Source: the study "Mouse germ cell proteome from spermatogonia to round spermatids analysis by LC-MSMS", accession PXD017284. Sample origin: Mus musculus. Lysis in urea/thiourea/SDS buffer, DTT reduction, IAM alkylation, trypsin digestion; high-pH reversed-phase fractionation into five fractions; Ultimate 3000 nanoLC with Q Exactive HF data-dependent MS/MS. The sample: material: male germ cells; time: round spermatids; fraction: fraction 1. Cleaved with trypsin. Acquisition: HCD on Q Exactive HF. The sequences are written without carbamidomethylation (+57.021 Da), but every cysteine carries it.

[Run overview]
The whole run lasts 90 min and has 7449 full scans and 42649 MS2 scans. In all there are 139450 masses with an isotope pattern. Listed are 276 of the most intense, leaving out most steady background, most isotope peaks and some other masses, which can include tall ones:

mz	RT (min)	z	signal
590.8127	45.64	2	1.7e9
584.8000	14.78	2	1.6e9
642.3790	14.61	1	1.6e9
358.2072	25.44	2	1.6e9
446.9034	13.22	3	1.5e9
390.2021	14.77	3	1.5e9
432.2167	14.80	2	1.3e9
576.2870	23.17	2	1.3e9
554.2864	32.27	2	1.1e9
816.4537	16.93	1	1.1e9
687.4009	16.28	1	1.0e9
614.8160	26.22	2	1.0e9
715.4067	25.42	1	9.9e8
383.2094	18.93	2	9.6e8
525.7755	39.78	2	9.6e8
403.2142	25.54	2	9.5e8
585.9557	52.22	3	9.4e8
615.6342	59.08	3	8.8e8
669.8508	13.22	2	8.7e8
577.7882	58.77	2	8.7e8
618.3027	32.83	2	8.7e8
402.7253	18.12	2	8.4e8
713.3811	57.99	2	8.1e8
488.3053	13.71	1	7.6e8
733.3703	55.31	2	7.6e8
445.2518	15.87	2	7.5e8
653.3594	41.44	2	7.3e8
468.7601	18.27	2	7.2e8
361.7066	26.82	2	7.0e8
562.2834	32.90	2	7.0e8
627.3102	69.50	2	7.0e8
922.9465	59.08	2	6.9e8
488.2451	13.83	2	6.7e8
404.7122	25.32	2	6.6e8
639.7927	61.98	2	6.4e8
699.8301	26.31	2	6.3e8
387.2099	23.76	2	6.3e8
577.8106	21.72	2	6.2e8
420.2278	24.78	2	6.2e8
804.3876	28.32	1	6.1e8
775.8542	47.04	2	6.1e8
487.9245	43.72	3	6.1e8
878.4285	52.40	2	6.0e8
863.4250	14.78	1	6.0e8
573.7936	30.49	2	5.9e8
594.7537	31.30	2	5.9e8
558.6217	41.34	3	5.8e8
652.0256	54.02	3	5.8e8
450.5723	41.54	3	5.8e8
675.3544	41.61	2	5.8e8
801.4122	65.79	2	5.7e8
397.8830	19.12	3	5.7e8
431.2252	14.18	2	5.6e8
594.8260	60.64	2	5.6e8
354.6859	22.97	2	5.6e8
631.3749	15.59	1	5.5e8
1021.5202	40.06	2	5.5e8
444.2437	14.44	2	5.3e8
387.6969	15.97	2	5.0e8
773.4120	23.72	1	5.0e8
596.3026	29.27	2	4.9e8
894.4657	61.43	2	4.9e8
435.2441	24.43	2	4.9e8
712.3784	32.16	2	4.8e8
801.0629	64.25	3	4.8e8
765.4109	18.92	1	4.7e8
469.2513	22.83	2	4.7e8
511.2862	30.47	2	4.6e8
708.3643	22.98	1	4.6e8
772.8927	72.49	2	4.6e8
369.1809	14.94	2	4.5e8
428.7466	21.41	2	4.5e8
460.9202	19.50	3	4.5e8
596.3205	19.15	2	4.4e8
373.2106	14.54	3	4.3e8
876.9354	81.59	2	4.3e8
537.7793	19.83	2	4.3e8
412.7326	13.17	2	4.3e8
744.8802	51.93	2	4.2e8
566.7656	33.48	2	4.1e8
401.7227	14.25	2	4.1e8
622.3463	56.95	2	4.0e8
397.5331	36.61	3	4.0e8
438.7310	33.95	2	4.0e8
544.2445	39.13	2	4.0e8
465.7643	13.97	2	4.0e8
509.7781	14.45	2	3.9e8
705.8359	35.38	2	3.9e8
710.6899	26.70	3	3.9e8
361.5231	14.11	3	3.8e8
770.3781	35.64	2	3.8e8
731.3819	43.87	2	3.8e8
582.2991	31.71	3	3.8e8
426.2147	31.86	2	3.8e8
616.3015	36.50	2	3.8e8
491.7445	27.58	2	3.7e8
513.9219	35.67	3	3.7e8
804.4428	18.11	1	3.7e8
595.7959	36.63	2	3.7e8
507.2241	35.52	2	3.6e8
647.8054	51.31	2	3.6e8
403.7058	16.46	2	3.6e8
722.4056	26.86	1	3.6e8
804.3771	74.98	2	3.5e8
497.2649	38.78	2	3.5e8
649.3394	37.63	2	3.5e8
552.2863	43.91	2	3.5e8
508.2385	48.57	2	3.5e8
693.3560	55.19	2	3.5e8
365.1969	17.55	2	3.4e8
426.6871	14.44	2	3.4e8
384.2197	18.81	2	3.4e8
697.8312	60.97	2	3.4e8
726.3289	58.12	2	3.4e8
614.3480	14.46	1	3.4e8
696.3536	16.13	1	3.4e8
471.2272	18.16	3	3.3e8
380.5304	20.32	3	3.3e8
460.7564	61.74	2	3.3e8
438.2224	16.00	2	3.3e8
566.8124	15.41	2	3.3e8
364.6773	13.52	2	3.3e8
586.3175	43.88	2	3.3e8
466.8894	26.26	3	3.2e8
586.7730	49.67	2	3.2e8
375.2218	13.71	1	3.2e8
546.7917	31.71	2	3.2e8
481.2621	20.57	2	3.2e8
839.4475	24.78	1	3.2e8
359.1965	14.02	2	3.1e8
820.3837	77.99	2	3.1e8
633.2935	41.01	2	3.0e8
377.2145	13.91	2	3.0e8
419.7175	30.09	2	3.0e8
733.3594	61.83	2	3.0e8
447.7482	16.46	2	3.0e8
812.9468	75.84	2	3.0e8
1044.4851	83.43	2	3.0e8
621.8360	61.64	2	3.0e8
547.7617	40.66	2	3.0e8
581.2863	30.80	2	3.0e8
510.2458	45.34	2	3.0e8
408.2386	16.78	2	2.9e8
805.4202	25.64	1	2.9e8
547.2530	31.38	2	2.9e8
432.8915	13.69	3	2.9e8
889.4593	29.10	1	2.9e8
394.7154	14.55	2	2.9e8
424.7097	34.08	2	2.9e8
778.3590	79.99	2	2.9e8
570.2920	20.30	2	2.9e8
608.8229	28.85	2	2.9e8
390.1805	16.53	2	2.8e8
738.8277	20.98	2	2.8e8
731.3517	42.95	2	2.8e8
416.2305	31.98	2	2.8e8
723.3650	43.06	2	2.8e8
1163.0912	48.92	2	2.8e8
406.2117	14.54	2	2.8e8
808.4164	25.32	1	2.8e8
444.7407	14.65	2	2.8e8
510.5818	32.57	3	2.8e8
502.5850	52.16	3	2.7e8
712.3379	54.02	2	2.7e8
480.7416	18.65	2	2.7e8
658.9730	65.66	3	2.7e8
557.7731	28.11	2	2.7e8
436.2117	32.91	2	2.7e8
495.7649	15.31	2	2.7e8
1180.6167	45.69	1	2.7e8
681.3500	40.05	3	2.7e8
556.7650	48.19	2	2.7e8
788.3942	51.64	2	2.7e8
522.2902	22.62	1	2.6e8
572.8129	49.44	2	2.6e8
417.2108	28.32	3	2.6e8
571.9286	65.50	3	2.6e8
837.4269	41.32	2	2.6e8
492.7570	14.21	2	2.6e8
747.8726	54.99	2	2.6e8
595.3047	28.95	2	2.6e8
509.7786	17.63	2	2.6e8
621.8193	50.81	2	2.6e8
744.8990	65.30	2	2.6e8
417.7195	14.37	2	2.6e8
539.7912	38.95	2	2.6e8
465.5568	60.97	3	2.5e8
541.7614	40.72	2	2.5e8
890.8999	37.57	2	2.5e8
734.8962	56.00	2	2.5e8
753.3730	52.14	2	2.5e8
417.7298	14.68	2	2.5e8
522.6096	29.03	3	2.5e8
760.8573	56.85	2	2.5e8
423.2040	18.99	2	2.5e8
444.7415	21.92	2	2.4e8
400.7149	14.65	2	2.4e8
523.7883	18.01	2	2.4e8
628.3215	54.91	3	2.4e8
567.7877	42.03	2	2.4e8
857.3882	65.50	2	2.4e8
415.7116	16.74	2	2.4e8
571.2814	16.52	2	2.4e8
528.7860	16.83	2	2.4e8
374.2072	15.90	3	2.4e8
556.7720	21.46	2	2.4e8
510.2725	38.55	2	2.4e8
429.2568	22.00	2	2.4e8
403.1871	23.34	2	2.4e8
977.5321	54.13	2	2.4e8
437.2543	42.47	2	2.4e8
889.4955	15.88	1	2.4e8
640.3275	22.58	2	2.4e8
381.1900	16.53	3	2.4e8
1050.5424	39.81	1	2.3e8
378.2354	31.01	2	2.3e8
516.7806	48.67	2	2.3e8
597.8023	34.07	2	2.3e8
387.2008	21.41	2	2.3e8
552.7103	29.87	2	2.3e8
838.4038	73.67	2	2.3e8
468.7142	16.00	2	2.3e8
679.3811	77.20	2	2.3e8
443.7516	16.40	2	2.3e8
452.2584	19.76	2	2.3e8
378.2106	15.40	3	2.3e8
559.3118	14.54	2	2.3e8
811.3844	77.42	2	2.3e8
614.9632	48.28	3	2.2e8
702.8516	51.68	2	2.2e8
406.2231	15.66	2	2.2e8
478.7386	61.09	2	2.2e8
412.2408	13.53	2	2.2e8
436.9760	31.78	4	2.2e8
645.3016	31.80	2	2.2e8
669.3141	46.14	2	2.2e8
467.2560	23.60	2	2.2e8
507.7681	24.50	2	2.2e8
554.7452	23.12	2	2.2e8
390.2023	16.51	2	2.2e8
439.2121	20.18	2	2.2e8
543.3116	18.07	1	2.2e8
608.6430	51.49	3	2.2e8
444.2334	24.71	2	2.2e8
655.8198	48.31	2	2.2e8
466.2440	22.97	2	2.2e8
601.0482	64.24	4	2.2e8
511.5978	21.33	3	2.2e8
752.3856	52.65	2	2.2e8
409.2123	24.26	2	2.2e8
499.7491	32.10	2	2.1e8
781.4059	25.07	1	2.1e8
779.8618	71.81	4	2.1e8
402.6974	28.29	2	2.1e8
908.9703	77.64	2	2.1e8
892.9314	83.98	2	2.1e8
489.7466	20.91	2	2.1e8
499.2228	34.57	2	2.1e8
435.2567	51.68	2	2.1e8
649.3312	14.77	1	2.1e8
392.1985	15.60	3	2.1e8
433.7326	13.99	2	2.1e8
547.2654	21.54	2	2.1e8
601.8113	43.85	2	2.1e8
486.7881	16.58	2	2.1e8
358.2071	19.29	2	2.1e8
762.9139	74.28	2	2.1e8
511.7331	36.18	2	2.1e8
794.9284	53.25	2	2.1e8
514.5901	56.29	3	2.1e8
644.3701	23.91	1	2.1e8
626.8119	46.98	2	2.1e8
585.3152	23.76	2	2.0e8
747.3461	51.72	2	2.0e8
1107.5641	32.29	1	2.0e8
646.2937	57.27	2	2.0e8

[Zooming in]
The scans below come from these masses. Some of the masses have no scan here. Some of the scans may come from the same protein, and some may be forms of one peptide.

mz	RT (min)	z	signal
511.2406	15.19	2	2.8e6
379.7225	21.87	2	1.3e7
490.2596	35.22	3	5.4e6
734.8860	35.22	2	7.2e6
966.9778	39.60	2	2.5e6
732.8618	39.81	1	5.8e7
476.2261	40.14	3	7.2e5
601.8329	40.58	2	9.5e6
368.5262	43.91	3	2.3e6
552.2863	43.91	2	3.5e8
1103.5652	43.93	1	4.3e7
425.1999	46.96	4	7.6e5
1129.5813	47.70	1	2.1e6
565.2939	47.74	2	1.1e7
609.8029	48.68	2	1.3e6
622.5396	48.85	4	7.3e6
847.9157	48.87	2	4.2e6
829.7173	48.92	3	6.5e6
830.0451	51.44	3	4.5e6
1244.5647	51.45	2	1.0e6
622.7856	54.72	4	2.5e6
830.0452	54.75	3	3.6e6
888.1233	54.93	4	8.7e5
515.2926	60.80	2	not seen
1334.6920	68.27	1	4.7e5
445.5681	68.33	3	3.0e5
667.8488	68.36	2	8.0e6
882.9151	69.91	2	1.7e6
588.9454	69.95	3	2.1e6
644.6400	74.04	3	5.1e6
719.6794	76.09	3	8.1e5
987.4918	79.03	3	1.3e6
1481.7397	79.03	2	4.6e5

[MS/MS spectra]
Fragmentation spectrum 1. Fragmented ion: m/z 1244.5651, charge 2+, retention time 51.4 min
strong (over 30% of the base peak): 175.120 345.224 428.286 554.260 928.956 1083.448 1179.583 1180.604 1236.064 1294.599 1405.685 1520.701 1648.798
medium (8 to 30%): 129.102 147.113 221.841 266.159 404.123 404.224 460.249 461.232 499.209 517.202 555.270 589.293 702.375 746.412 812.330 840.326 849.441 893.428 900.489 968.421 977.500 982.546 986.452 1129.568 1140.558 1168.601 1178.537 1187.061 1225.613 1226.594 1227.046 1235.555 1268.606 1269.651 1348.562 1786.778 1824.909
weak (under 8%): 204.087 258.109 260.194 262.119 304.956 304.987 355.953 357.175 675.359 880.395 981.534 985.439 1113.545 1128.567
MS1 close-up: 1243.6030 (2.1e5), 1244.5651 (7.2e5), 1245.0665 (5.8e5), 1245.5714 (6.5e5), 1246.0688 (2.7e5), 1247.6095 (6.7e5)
Putative peptide: DCQLN[+0.9840]AHKDHQYQFLEDAVR, very strong
From: Transcription intermediary factor 1-beta (Trim28, Q62318)
Annotated peaks: 175.12 [y1]; 345.22 [y3]; 460.25 [y4]; 589.29 [y5]; 702.38 [y6]; 849.44 [y7]; 977.50 [y8]; 1140.56 [y9]; 1268.61 [y10]; 1405.69 [y11]; 1520.70 [y12]; 1648.80 [y13]; 893.43 [y14++]; 928.96 [y15++]; 986.45 [y16++]; 1187.06 [y19++]; 404.12 [b3]; 517.20 [b4]; 840.33 [b7]; 968.42 [b8]; 1083.45 [b9]; 1348.56 [b11]; 1786.78 [b14]; 1178.54 [y19-NH3++]; 812.33 [a7]; 1235.56 [precursor-H2O++]; 1236.06 [precursor-NH3++]; 266.16 [internal HK]; 357.18 [internal QLN[+0.9840]]

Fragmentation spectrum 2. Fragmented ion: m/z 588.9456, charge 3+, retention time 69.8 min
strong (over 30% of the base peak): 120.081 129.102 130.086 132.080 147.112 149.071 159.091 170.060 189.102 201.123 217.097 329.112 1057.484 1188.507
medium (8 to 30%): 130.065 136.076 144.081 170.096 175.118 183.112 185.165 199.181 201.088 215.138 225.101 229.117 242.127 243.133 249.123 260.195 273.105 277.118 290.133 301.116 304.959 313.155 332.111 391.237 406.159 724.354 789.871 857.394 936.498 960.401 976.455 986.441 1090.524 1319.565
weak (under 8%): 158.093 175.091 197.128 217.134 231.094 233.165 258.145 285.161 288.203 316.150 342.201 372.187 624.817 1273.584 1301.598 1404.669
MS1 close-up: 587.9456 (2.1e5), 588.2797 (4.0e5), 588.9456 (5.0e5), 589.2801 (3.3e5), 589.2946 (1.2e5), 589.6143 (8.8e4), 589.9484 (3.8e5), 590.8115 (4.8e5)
Putative peptide: WMAEIERDDIDMLK, strong
From: Protein lin-52 homolog (Lin52, Q8CD94)
Annotated peaks: 147.11 [y1]; 260.20 [y2]; 391.24 [y3]; 724.35 [y12++]; 789.87 [y13++]; 129.10 [y1-H2O]; 130.09 [y1-NH3]; 290.13 [a2]; 159.09 [imm. W]

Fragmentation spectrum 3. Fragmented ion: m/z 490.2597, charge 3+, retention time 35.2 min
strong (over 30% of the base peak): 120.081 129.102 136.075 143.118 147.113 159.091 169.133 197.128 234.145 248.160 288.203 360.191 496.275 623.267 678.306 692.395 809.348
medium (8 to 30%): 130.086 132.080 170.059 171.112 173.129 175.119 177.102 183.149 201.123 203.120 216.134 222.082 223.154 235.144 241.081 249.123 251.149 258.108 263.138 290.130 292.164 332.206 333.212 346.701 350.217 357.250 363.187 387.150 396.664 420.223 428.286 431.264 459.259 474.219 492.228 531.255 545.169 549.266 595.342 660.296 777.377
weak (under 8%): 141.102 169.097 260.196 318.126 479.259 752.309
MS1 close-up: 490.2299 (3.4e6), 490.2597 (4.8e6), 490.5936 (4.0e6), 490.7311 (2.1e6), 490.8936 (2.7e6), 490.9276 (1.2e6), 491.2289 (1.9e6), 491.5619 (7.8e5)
Putative peptide: KYQEEVPVYVSK, very strong
From: Centromere/kinetochore protein zw10 homolog (Zw10, O54692)
Annotated peaks: 147.11 [y1]; 234.15 [y2]; 333.21 [y3]; 496.28 [y4]; 595.34 [y5]; 692.40 [y6]; 346.70 [y6++]; 292.16 [b2]; 420.22 [b3]; 549.27 [b4]; 678.31 [b5]; 777.38 [b6]; 129.10 [y1-H2O]; 130.09 [y1-NH3]; 216.13 [y2-H2O]; 531.26 [b4-H2O]; 660.30 [b5-H2O]; 360.19 [internal PVY]; 387.15 [internal QEE]; 459.26 [internal VPVY]; 136.08 [imm. Y]
Likely co-fragmented peptide: AVWMEDTK (2+), giving 171.11 [b2]; 248.16 [y2]; 363.19 [y3]; 492.23 [y4]; 623.27 [y5]; 809.35 [y6]

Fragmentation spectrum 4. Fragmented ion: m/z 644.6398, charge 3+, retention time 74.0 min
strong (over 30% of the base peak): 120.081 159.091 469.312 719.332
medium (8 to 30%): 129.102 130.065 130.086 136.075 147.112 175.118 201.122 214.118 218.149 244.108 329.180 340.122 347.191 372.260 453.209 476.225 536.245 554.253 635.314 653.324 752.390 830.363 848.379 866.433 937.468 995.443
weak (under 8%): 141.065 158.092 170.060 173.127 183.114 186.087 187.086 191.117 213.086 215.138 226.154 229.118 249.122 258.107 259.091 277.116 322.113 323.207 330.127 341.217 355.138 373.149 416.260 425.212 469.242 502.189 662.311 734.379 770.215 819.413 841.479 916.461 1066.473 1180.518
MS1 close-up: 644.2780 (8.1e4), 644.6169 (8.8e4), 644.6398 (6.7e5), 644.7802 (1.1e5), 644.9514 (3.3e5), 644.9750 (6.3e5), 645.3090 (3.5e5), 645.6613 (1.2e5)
Putative peptide: SDHLTVVNAFEGWEEAK, very strong
From: ATP-dependent DNA/RNA helicase DHX36 (Dhx36, Q8VHK9)
Annotated peaks: 147.11 [y1]; 218.15 [y2]; 347.19 [y3]; 662.31 [y5]; 719.33 [y6]; 848.38 [y7]; 995.44 [y8]; 1066.47 [y9]; 1180.52 [y10]; 340.12 [b3]; 453.21 [b4]; 554.25 [b5]; 653.32 [b6]; 752.39 [b7]; 866.43 [b8]; 937.47 [b9]; 469.24 [b9++]; 129.10 [y1-H2O]; 130.09 [y1-NH3]; 201.12 [y2-NH3]; 329.18 [y3-H2O]; 830.36 [y7-H2O]; 322.11 [b3-H2O]; 536.25 [b5-H2O]; 635.31 [b6-H2O]; 734.38 [b7-H2O]; 425.21 [b8-NH3++]; 158.09 [internal NA-CO]; 186.09 [internal NA]; 214.12 [internal VN]; 215.14 [internal LT]; 244.11 [internal GW]; 249.12 [internal FE-CO]; 259.09 [internal EE]; 277.12 [internal FE]; 330.13 [internal EEA]; 355.14 [internal EGW-H2O]; 373.15 [internal EGW]; 502.19 [internal EGWE]; 120.08 [imm. F]; 159.09 [imm. W]

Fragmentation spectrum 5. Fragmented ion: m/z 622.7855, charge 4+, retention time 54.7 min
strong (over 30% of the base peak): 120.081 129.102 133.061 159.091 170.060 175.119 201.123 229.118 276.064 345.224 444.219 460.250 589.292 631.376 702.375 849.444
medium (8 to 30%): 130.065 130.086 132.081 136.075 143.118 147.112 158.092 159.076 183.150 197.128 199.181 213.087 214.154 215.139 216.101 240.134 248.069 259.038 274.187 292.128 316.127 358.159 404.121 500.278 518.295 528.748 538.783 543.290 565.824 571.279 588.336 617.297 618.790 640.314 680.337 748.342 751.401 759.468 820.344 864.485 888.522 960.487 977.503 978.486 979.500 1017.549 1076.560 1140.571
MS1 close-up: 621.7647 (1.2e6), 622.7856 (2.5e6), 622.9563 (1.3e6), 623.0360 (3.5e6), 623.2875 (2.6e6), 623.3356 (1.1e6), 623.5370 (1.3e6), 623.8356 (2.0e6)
The same neutral mass as scan 1, in a different charge state, but 3 min later. Recurring here: that scan's y1, y3, y4, y5, y6, y7, y8 and y9.
Putative peptide: DCQLN[+0.9840]AHKDHQYQFLEDAVR, strong
From: Transcription intermediary factor 1-beta (Trim28, Q62318)
Annotated peaks: 175.12 [y1]; 274.19 [y2]; 345.22 [y3]; 460.25 [y4]; 589.29 [y5]; 702.38 [y6]; 849.44 [y7]; 977.50 [y8]; 1140.57 [y9]; 276.06 [b2]; 404.12 [b3]; 820.34 [b13++]; 158.09 [y1-NH3]; 571.28 [y5-H2O]; 248.07 [a2]; 201.12 [internal LN[+0.9840]-CO]; 229.12 [internal LN[+0.9840]]; 292.13 [internal QY]; 358.16 [internal LED]; 120.08 [imm. F]; 136.08 [imm. Y]

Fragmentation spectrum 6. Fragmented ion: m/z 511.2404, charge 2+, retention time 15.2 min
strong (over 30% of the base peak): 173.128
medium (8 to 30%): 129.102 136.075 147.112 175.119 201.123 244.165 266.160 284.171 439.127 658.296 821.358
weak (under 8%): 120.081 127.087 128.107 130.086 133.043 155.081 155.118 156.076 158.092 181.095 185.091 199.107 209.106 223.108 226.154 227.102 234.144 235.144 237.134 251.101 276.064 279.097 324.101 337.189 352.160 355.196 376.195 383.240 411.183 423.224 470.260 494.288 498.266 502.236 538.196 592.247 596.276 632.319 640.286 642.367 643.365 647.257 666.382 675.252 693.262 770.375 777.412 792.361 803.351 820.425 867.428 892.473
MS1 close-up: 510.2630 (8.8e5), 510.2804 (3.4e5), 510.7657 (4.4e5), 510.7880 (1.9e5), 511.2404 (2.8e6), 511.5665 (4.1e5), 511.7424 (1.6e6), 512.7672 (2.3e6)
Putative peptide: TVYCN[+0.9840]VHK, very strong
From: Transcription intermediary factor 1-beta (Trim28, Q62318)
Annotated peaks: 147.11 [y1]; 284.17 [y2]; 383.24 [y3]; 498.27 [y4]; 658.30 [y5]; 821.36 [y6]; 411.18 [y6++]; 201.12 [b2]; 129.10 [y1-H2O]; 130.09 [y1-NH3]; 266.16 [y2-H2O]; 173.13 [a2]; 502.24 [precursor-H2O++]; 237.13 [internal VH]; 276.06 [internal CN[+0.9840]]; 324.10 [internal YC]; 352.16 [internal N[+0.9840]VH]; 439.13 [internal YCN[+0.9840]]; 538.20 [internal VYCN[+0.9840]]; 133.04 [imm. C(cam)]; 136.08 [imm. Y]

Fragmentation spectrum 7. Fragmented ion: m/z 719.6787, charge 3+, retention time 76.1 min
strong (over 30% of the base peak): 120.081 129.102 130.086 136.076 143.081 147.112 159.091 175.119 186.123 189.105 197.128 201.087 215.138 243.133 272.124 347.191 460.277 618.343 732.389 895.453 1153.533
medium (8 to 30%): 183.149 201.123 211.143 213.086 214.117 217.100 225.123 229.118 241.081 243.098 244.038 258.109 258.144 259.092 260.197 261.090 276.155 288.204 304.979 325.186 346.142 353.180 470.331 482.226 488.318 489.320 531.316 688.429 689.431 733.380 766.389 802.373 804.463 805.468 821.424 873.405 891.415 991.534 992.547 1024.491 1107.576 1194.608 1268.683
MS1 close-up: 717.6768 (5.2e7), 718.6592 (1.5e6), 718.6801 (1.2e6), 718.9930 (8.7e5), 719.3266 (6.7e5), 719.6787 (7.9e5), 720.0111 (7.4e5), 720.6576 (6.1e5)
Putative peptide: QLQEFSSAIEEYNSALAEK, very strong
From: Centromere/kinetochore protein zw10 homolog (Zw10, O54692)
Annotated peaks: 147.11 [y1]; 276.16 [y2]; 347.19 [y3]; 460.28 [y4]; 531.32 [y5]; 618.34 [y6]; 732.39 [y7]; 895.45 [y8]; 1024.49 [y9]; 1153.53 [y10]; 891.42 [b8]; 129.10 [y1-H2O]; 130.09 [y1-NH3]; 258.14 [y2-H2O]; 225.12 [b2-NH3]; 353.18 [b3-NH3]; 482.23 [b4-NH3]; 802.37 [b7-H2O]; 873.41 [b8-H2O]; 120.08 [imm. F]; 136.08 [imm. Y]

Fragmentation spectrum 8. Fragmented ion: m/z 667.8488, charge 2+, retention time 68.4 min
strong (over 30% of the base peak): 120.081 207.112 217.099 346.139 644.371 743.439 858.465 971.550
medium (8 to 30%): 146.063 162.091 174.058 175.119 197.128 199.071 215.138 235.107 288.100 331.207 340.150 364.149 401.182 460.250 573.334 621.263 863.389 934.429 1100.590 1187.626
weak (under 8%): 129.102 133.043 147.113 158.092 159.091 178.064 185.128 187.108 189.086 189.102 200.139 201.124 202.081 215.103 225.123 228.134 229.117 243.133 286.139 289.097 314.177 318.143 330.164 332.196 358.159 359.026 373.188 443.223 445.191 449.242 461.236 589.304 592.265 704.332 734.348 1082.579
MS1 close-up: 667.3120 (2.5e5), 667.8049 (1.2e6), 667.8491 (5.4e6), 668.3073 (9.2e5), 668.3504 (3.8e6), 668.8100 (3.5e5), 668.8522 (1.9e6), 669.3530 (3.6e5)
Putative peptide: FSEIDVALEGVR, very strong
From: EF-hand domain-containing protein D1 (Efhd1, Q9D4J1)
Annotated peaks: 175.12 [y1]; 331.21 [y3]; 460.25 [y4]; 573.33 [y5]; 644.37 [y6]; 743.44 [y7]; 858.47 [y8]; 971.55 [y9]; 1100.59 [y10]; 1187.63 [y11]; 235.11 [b2]; 364.15 [b3]; 592.27 [b5]; 158.09 [y1-NH3]; 443.22 [y4-NH3]; 1082.58 [y10-H2O]; 217.10 [b2-H2O]; 346.14 [b3-H2O]; 207.11 [a2]; 185.13 [internal AL]; 187.11 [internal DV-CO]; 201.12 [internal ID-CO]; 215.10 [internal DV]; 215.14 [internal EI-CO]; 225.12 [internal EI-H2O]; 229.12 [internal ID]; 243.13 [internal EI]; 286.14 [internal DVA]; 330.16 [internal SEI]; 340.15 [internal EID-H2O]; 358.16 [internal EID]; 445.19 [internal SEID]; 120.08 [imm. F]

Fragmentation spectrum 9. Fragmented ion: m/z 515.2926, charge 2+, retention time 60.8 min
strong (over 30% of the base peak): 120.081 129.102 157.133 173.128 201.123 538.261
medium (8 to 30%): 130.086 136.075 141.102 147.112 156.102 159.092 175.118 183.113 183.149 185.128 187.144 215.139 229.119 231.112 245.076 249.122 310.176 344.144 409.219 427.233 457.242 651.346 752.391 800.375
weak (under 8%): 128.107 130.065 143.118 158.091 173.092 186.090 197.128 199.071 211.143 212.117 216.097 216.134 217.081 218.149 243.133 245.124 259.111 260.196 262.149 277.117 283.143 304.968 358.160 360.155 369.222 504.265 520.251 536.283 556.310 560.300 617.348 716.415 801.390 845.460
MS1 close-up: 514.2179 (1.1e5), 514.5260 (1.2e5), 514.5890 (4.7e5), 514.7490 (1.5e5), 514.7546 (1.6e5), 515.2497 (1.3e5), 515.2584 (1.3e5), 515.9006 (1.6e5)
Putative peptide: ALEVLDEIK, very strong
From: T-complex protein 1 subunit zeta-2 (Cct6b, Q61390)
Annotated peaks: 147.11 [y1]; 260.20 [y2]; 504.27 [y4]; 617.35 [y5]; 716.42 [y6]; 845.46 [y7]; 185.13 [b2]; 129.10 [y1-H2O]; 130.09 [y1-NH3]; 157.13 [a2]
Likely co-fragmented peptide: EFTLEFSR (2+), giving 175.12 [y1]; 262.15 [y2]; 277.12 [b2]; 409.22 [y3]; 538.26 [y4]; 651.35 [y5]; 752.39 [y6]

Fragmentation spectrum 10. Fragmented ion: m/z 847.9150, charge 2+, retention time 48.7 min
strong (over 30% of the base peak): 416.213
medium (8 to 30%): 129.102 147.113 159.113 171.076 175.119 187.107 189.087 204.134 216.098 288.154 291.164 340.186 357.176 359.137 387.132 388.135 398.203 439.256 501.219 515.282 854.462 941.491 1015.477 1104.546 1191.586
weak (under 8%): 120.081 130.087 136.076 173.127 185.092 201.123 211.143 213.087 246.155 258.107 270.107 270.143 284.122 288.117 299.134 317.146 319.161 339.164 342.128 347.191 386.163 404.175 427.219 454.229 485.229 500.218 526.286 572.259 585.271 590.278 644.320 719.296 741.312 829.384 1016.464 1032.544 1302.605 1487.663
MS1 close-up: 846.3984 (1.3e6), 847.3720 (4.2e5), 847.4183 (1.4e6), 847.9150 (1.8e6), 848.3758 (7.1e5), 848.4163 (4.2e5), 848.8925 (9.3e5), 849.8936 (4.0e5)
Putative peptide: no peptide assigned

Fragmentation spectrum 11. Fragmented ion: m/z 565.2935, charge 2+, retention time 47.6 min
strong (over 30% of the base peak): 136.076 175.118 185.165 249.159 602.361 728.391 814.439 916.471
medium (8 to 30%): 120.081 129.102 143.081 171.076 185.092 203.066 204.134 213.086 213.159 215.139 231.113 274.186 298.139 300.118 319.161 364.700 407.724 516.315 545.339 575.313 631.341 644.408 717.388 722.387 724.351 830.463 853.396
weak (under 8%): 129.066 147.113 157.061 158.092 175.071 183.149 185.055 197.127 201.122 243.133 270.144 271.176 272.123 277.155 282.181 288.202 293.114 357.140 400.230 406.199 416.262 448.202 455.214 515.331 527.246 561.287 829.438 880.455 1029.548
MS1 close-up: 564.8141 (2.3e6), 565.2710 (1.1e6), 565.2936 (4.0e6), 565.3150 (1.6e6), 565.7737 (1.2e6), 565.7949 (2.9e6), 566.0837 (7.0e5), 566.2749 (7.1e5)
Putative peptide: [+26.0157]-SGEGEVSGLLR, strong
From: Transcription intermediary factor 1-beta (Trim28, Q62318)
Annotated peaks: 175.12 [y1]; 288.20 [y2]; 545.34 [y5]; 644.41 [y6]; 830.46 [y8]; 171.08 [b2]; 300.12 [b3]; 357.14 [b4]; 158.09 [y1-NH3]; 271.18 [y2-NH3]; 143.08 [a2]; 272.12 [a3]

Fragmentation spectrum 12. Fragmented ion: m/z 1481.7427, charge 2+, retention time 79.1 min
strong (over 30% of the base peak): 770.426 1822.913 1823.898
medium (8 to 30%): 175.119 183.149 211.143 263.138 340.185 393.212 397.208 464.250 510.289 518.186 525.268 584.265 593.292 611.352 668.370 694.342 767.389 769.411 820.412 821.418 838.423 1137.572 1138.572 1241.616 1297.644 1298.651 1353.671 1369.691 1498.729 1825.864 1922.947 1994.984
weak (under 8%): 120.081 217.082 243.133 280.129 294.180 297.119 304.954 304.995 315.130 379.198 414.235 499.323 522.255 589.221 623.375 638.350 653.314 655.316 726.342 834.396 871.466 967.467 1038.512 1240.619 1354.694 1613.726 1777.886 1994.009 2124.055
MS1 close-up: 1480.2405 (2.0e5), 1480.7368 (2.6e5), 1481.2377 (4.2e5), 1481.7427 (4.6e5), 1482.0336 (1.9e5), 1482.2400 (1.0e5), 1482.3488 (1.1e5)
Putative peptide: EAPLEGQLEAVPLDEAGPSWTTGPPLER selected as M+3, strong
From: Patched domain-containing protein 3 (Ptchd3, Q0EEE2)
Annotated peaks: 175.12 [y1]; 611.35 [y5]; 668.37 [y6]; 769.41 [y7]; 1240.62 [y11]; 1297.64 [y12]; 1822.91 [y17]; 838.42 [b8]; 967.47 [b9]; 1038.51 [b10]; 1137.57 [b11]; 280.13 [b3-H2O]; 393.21 [b4-H2O]; 522.26 [b5-H2O]; 820.41 [b8-H2O]; 821.42 [b8-NH3]; 297.12 [internal EGQ-H2O]; 315.13 [internal EGQ]; 340.19 [internal PLE]; 397.21 [internal PLEG]; 525.27 [internal PLEGQ]; 638.35 [internal PLEGQL]; 1138.57 [b11 13C]; 1241.62 [y11 13C]; 1298.65 [y12 13C]

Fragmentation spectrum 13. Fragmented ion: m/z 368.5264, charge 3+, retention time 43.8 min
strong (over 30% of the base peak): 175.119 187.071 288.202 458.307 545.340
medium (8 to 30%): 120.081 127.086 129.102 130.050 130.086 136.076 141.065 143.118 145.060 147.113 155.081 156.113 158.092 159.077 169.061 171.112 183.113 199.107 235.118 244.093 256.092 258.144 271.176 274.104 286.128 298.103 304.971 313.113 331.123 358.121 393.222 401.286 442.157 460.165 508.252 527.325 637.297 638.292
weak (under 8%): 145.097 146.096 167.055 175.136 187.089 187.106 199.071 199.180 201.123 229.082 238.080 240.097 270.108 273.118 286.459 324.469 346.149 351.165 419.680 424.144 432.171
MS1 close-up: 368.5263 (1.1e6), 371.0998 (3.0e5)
Compared with scan 11, the neutral mass is about 26.02 Da lighter. The peaks in common include scan 11's y1, y2 and y5. Moved by the same mass: that scan's b2 to 145.06, b3 to 274.10, b4 to 331.12.
Putative peptide: SGEGEVSGLLR, very strong
From: Transcription intermediary factor 1-beta (Trim28, Q62318)
Annotated peaks: 175.12 [y1]; 288.20 [y2]; 401.29 [y3]; 458.31 [y4]; 545.34 [y5]; 145.06 [b2]; 274.10 [b3]; 331.12 [b4]; 460.17 [b5]; 158.09 [y1-NH3]; 271.18 [y2-NH3]; 527.33 [y5-H2O]; 256.09 [b3-H2O]; 313.11 [b4-H2O]; 442.16 [b5-H2O]; 432.17 [a5]; 143.12 [internal GL-CO]; 159.08 [internal GE-CO]; 169.06 [internal GE-H2O]; 171.11 [internal GL]; 187.07 [internal GE]; 187.11 [internal VS]; 244.09 [internal GEG]; 258.14 [internal SGL]

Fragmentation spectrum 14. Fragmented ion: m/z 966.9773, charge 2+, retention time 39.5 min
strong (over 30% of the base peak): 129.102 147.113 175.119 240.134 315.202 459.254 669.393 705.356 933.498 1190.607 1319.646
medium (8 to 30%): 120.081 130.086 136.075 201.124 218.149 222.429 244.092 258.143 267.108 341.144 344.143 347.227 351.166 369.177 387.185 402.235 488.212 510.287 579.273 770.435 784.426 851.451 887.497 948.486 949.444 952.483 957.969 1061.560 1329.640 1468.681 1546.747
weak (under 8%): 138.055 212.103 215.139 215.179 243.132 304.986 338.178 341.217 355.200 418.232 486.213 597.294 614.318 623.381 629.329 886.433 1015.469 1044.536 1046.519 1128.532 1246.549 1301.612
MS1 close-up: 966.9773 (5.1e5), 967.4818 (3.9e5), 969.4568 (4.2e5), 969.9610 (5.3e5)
Putative peptide: EKENLEEQYTPIGSPAK, very strong
From: Patched domain-containing protein 3 (Ptchd3, Q0EEE2)
Annotated peaks: 147.11 [y1]; 218.15 [y2]; 315.20 [y3]; 402.24 [y4]; 459.25 [y5]; 669.39 [y7]; 770.44 [y8]; 933.50 [y9]; 1061.56 [y10]; 1190.61 [y11]; 1319.65 [y12]; 1546.75 [y14]; 258.14 [b2]; 387.19 [b3]; 614.32 [b5]; 129.10 [y1-H2O]; 130.09 [y1-NH3]; 201.12 [y2-NH3]; 1044.54 [y10-NH3]; 1301.61 [y12-H2O]; 240.13 [b2-H2O]; 369.18 [b3-H2O]; 597.29 [b5-NH3]; 1246.55 [b10-H2O]; 957.97 [precursor-H2O++]; 215.14 [internal LE-CO]; 243.13 [internal LE]; 244.09 [internal EN]; 355.20 [internal PIGS]; 136.08 [imm. Y]

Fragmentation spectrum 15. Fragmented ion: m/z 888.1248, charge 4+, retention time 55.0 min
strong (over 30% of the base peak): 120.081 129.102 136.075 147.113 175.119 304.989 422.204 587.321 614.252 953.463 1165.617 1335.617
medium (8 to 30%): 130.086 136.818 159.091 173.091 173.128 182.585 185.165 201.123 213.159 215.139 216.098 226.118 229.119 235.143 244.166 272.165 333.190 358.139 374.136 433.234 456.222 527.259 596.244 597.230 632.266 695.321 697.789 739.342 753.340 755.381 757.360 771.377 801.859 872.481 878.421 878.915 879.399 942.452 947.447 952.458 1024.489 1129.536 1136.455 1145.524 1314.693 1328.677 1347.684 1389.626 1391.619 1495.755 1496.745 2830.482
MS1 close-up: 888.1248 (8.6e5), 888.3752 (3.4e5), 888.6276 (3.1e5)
Putative peptide: QGSGSSQPM[+15.9949]EVQEGYGFGSDDPYSSAEPHVSGMK selected as M+1, weak
From: Transcription intermediary factor 1-beta (Trim28, Q62318), if the peptide is right
Annotated peaks: 147.11 [y1]; 422.20 [y4]; 755.38 [y7]; 1129.54 [y11]; 1389.63 [y13]; 695.32 [y13++]; 632.27 [b7]; 129.10 [y1-H2O]; 130.09 [y1-NH3]; 1024.49 [y10-H2O]; 614.25 [b7-H2O]; 374.14 [internal PM[+15.9949]E]; 120.08 [imm. F]; 136.08 [imm. Y]

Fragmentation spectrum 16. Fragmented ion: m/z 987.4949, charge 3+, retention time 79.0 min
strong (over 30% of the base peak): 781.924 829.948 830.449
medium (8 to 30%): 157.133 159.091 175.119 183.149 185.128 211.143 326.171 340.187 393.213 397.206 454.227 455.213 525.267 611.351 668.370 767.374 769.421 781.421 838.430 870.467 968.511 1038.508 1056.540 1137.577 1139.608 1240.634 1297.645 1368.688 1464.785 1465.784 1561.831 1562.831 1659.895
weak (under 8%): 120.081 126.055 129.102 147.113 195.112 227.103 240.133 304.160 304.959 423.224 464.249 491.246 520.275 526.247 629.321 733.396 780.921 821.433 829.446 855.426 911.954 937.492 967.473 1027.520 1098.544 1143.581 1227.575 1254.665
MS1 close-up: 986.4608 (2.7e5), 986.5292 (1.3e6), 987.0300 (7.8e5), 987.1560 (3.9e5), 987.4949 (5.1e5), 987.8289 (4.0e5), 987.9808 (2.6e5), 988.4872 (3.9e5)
Putative peptide: EAPLEGQLEAVPLDEAGPSWTTGPPLER selected as M+1, very strong
From: Patched domain-containing protein 3 (Ptchd3, Q0EEE2)
Annotated peaks: 175.12 [y1]; 304.16 [y2]; 611.35 [y5]; 668.37 [y6]; 769.42 [y7]; 870.47 [y8]; 1056.54 [y9]; 1143.58 [y10]; 1240.63 [y11]; 1297.65 [y12]; 1368.69 [y13]; 911.95 [y17++]; 838.43 [b8]; 967.47 [b9]; 1038.51 [b10]; 1137.58 [b11]; 393.21 [b4-H2O]; 326.17 [internal PLD]; 340.19 [internal PLE]; 397.21 [internal PLEG]; 455.21 [internal PLDE]; 525.27 [internal PLEGQ]; 526.25 [internal PLDEA]; 159.09 [imm. W]

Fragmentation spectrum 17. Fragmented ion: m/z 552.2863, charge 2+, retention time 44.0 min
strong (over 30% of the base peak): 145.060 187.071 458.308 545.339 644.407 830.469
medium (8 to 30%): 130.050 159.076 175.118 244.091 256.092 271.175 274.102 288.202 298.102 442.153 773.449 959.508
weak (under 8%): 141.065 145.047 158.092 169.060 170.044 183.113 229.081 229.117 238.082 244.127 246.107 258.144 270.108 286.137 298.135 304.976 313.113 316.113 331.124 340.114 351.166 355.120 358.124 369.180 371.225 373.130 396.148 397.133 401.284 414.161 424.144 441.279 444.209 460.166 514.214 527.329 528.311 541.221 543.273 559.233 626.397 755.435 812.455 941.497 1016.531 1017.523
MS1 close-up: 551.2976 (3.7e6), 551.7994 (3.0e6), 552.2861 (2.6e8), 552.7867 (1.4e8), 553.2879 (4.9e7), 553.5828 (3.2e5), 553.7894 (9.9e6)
Same neutral mass as scan 13, in a different charge state and at about the same time. Shared peaks include scan 13's b3, b4, b5, y1, y2, y3, y4 and y5.
Putative peptide: SGEGEVSGLLR, very strong
From: Transcription intermediary factor 1-beta (Trim28, Q62318)
Annotated peaks: 175.12 [y1]; 288.20 [y2]; 401.28 [y3]; 458.31 [y4]; 545.34 [y5]; 644.41 [y6]; 773.45 [y7]; 830.47 [y8]; 959.51 [y9]; 1016.53 [y10]; 145.06 [b2]; 274.10 [b3]; 331.12 [b4]; 460.17 [b5]; 559.23 [b6]; 158.09 [y1-NH3]; 271.18 [y2-NH3]; 441.28 [y4-NH3]; 527.33 [y5-H2O]; 528.31 [y5-NH3]; 626.40 [y6-H2O]; 755.44 [y7-H2O]; 812.46 [y8-H2O]; 941.50 [y9-H2O]; 256.09 [b3-H2O]; 313.11 [b4-H2O]; 442.15 [b5-H2O]; 541.22 [b6-H2O]; 246.11 [a3]; 159.08 [internal GE-CO]; 169.06 [internal GE-H2O]; 187.07 [internal GE]; 229.12 [internal EV]; 244.09 [internal GEG]; 244.13 [internal VSG]; 258.14 [internal SGL]; 286.14 [internal GEV]; 298.10 [internal EGE-H2O]; 316.11 [internal EGE]; 371.23 [internal SGLL]

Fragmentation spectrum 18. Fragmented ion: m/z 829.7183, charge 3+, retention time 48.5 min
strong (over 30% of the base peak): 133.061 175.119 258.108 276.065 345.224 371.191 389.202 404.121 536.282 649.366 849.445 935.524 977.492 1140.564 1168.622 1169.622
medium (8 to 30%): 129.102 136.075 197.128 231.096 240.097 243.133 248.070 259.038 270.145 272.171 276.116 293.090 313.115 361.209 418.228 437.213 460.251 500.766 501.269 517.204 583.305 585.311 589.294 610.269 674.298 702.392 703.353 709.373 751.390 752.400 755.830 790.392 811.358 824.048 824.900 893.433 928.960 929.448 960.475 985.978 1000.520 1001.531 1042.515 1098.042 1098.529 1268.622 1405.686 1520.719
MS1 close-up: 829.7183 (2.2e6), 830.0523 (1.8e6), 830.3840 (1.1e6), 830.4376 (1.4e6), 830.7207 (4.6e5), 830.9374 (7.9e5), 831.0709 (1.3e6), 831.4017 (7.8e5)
Against scan 5, the neutral mass is about 0.98 Da lighter. The peaks in common include that scan's b3, y1, y3, y4, y5, y7, y8 and y9.
Putative peptide: DCQLNAHKDHQYQFLEDAVR, very strong
From: Transcription intermediary factor 1-beta (Trim28, Q62318)
Annotated peaks: 175.12 [y1]; 345.22 [y3]; 460.25 [y4]; 589.29 [y5]; 849.45 [y7]; 977.49 [y8]; 1140.56 [y9]; 1268.62 [y10]; 1405.69 [y11]; 703.35 [y11++]; 1520.72 [y12]; 824.90 [y13++]; 893.43 [y14++]; 928.96 [y15++]; 985.98 [y16++]; 1042.52 [y17++]; 276.07 [b2]; 404.12 [b3]; 517.20 [b4]; 610.27 [b10++]; 674.30 [b11++]; 755.83 [b12++]; 960.48 [y8-NH3]; 1098.04 [y18-NH3++]; 811.36 [b13-NH3++]; 248.07 [a2]; 824.05 [precursor-NH3+++]; 243.13 [internal LE]; 136.08 [imm. Y]

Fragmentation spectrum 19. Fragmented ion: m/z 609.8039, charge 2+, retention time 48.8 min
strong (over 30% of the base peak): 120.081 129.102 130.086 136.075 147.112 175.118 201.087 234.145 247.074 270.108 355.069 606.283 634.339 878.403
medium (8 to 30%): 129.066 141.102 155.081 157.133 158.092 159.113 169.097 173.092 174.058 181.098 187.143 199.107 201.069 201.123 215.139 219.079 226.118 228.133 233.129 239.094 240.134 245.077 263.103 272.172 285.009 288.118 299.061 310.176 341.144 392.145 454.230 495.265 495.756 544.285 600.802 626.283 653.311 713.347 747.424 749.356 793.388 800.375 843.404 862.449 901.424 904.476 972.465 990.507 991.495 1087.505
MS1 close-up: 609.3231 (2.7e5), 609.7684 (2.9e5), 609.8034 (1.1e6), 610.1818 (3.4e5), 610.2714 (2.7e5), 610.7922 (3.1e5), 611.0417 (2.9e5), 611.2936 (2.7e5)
Putative peptide: MPQDISEALSK, very strong
From: Predicted gene 8122 (Gm8122, L7N2C7)
Annotated peaks: 147.11 [y1]; 234.15 [y2]; 634.34 [y6]; 747.42 [y7]; 862.45 [y8]; 990.51 [y9]; 495.76 [y9++]; 544.29 [y10++]; 129.10 [y1-H2O]; 130.09 [y1-NH3]; 600.80 [precursor-H2O++]

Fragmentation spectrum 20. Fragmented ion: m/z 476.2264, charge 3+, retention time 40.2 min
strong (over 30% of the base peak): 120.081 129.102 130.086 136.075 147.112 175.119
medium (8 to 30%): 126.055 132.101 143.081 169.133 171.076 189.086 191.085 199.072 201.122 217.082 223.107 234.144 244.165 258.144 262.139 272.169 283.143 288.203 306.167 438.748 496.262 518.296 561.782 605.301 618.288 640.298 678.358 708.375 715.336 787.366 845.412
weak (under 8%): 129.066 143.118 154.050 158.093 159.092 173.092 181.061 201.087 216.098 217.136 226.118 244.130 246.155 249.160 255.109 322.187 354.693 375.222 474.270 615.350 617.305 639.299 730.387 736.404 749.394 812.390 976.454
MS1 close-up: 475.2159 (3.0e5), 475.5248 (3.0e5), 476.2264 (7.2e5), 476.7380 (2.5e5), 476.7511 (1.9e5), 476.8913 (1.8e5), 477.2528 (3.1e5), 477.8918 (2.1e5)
Putative peptide: ESSMDRPTFLDK selected as M+1, very strong
From: Trinucleotide repeat-containing gene 6C protein (Tnrc6c, Q3UHC0)
Annotated peaks: 147.11 [y1]; 262.14 [y2]; 375.22 [y3]; 438.75 [y7++]; 496.26 [y8++]; 561.78 [y9++]; 605.30 [y10++]; 217.08 [b2]; 129.10 [y1-H2O]; 130.09 [y1-NH3]; 244.13 [y2-H2O]; 640.30 [y11-NH3++]; 199.07 [b2-H2O]; 189.09 [a2]; 120.08 [imm. F]

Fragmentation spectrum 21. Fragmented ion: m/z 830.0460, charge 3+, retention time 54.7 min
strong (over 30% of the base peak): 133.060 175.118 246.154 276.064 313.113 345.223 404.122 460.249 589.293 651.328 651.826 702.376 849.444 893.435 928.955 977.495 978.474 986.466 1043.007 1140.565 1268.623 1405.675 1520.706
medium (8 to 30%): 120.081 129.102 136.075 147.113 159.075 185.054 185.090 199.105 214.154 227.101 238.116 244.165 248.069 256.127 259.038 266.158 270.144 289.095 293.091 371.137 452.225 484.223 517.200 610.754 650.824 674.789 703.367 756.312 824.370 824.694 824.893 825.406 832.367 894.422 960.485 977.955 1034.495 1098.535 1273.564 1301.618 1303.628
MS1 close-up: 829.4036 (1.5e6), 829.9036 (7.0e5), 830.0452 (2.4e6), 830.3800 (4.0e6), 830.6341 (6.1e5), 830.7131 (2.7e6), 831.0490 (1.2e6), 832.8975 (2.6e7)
The same neutral mass as scan 1, in a different charge state, but 3 min later. Shared peaks include scan 1's y8, y9, y10, y11, y12, y14++, y15++ and y16++.
Putative peptide: DCQLN[+0.9840]AHKDHQYQFLEDAVR, very strong
From: Transcription intermediary factor 1-beta (Trim28, Q62318)
Annotated peaks: 175.12 [y1]; 345.22 [y3]; 460.25 [y4]; 589.29 [y5]; 702.38 [y6]; 849.44 [y7]; 977.50 [y8]; 1140.57 [y9]; 1268.62 [y10]; 1405.68 [y11]; 1520.71 [y12]; 893.44 [y14++]; 928.96 [y15++]; 986.47 [y16++]; 1043.01 [y17++]; 276.06 [b2]; 404.12 [b3]; 517.20 [b4]; 610.75 [b10++]; 674.79 [b11++]; 756.31 [b12++]; 977.96 [y16-NH3++]; 1034.50 [y17-NH3++]; 248.07 [a2]; 824.37 [precursor-NH3+++]; 289.10 [internal CQ]; 452.23 [internal N[+0.9840]AHK]; 120.08 [imm. F]; 136.08 [imm. Y]

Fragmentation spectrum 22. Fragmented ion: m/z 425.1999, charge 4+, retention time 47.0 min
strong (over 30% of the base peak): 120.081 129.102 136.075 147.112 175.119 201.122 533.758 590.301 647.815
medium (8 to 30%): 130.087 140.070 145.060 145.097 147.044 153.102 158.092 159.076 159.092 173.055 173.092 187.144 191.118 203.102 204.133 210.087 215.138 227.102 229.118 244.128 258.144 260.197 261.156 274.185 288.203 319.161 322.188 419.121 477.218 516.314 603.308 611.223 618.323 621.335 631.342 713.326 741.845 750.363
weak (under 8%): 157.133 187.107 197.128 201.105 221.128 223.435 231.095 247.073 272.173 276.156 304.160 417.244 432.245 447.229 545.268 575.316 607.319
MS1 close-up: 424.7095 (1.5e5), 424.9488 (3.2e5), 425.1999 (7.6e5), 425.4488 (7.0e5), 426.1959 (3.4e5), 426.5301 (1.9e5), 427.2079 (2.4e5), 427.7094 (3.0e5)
Putative peptide: no confident match

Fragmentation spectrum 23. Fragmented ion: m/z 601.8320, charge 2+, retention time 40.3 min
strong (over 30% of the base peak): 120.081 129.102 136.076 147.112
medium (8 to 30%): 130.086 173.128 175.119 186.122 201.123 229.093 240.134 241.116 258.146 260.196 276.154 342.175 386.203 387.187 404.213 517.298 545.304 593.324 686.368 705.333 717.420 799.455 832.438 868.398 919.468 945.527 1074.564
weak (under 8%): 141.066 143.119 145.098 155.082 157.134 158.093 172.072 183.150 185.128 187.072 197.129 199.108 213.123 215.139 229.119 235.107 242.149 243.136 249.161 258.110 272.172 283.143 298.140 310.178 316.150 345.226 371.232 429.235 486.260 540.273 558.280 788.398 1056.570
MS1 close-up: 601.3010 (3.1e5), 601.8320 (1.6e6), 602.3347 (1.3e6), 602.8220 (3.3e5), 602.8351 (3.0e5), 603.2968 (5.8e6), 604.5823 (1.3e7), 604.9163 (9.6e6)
Putative peptide: KELDSLLQEK, very strong
From: ATP-dependent DNA/RNA helicase DHX36 (Dhx36, Q8VHK9)
Annotated peaks: 147.11 [y1]; 276.15 [y2]; 404.21 [y3]; 517.30 [y4]; 717.42 [y6]; 832.44 [y7]; 945.53 [y8]; 1074.56 [y9]; 258.15 [b2]; 371.23 [b3]; 486.26 [b4]; 686.37 [b6]; 799.46 [b7]; 1056.57 [b9]; 129.10 [y1-H2O]; 130.09 [y1-NH3]; 386.20 [y3-H2O]; 387.19 [y3-NH3]; 240.13 [b2-H2O]; 241.12 [b2-NH3]; 593.32 [precursor-NH3++]; 298.14 [internal LDS-H2O]; 316.15 [internal LDS]; 429.24 [internal LDSL]
Likely co-fragmented peptide: ADFYCAEVAR (2+), giving 175.12 [y1]; 187.07 [b2]; 345.23 [y3]; 545.30 [y5]; 705.33 [y6]; 868.40 [y7]

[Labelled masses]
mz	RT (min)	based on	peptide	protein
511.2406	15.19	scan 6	TVYCN[+0.9840]VHK	Trim28
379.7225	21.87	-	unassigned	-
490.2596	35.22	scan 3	KYQEEVPVYVSK	Zw10
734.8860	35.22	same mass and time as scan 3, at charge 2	KYQEEVPVYVSK	Zw10
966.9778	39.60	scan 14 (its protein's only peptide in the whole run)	EKENLEEQYTPIGSPAK	Ptchd3 (rests on one peptide)
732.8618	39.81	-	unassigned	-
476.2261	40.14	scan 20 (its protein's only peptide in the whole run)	ESSMDRPTFLDK selected as M+1	Tnrc6c (rests on one peptide)
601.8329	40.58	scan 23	KELDSLLQEK	Dhx36
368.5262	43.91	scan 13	SGEGEVSGLLR	Trim28
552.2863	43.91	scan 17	SGEGEVSGLLR	Trim28
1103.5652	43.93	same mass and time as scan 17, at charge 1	SGEGEVSGLLR	Trim28
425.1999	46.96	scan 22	unassigned	-
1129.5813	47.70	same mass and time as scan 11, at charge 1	[+26.0157]-SGEGEVSGLLR	Trim28
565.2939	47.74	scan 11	[+26.0157]-SGEGEVSGLLR	Trim28
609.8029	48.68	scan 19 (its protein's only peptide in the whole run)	MPQDISEALSK	Predicted gene 8122 (L7N2C7) (rests on one peptide)
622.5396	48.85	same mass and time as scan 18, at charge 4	DCQLNAHKDHQYQFLEDAVR	Trim28
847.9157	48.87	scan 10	unassigned	-
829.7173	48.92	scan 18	DCQLNAHKDHQYQFLEDAVR	Trim28
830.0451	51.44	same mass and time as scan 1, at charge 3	DCQLN[+0.9840]AHKDHQYQFLEDAVR	Trim28
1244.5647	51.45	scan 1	DCQLN[+0.9840]AHKDHQYQFLEDAVR	Trim28
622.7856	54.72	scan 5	DCQLN[+0.9840]AHKDHQYQFLEDAVR	Trim28
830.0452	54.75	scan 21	DCQLN[+0.9840]AHKDHQYQFLEDAVR	Trim28
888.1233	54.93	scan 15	QGSGSSQPM[+15.9949]EVQEGYGFGSDDPYSSAEPHVSGMK selected as M+1 (uncertain)	Trim28, if the peptide is right
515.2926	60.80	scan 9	ALEVLDEIK	Cct6b
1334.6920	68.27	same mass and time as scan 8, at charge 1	FSEIDVALEGVR	Efhd1
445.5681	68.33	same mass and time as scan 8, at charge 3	FSEIDVALEGVR	Efhd1
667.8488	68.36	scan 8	FSEIDVALEGVR	Efhd1
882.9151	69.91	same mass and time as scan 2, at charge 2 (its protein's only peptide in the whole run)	WMAEIERDDIDMLK	Lin52 (rests on one peptide)
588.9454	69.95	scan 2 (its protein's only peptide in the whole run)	WMAEIERDDIDMLK	Lin52 (rests on one peptide)
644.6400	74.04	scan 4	SDHLTVVNAFEGWEEAK	Dhx36
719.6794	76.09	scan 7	QLQEFSSAIEEYNSALAEK	Zw10
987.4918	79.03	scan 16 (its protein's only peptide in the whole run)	EAPLEGQLEAVPLDEAGPSWTTGPPLER selected as M+1	Ptchd3 (rests on one peptide)
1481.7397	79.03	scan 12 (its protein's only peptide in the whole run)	EAPLEGQLEAVPLDEAGPSWTTGPPLER selected as M+3	Ptchd3 (rests on one peptide)

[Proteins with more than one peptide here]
- Scans 1, 5, 6, 11, 13, 17, 18 and 21: 3 peptides of Transcription intermediary factor 1-beta (Trim28, Q62318). These scans cover residues 207-214, 232-251 and 473-483 of its 834 residues. Scan 15 may belong here too.
- Scans 3 and 7: 2 peptides of Centromere/kinetochore protein zw10 homolog (Zw10, O54692). These scans cover residues 111-129 and 708-719 of its 779 residues.
- Scans 4 and 23: 2 peptides of ATP-dependent DNA/RNA helicase DHX36 (Dhx36, Q8VHK9). These scans cover residues 747-763 and 944-953 of its 1001 residues.
- Scans 12, 14 and 16: 2 peptides of Patched domain-containing protein 3 (Ptchd3, Q0EEE2). These scans cover residues 30-57 and 119-135 of its 906 residues.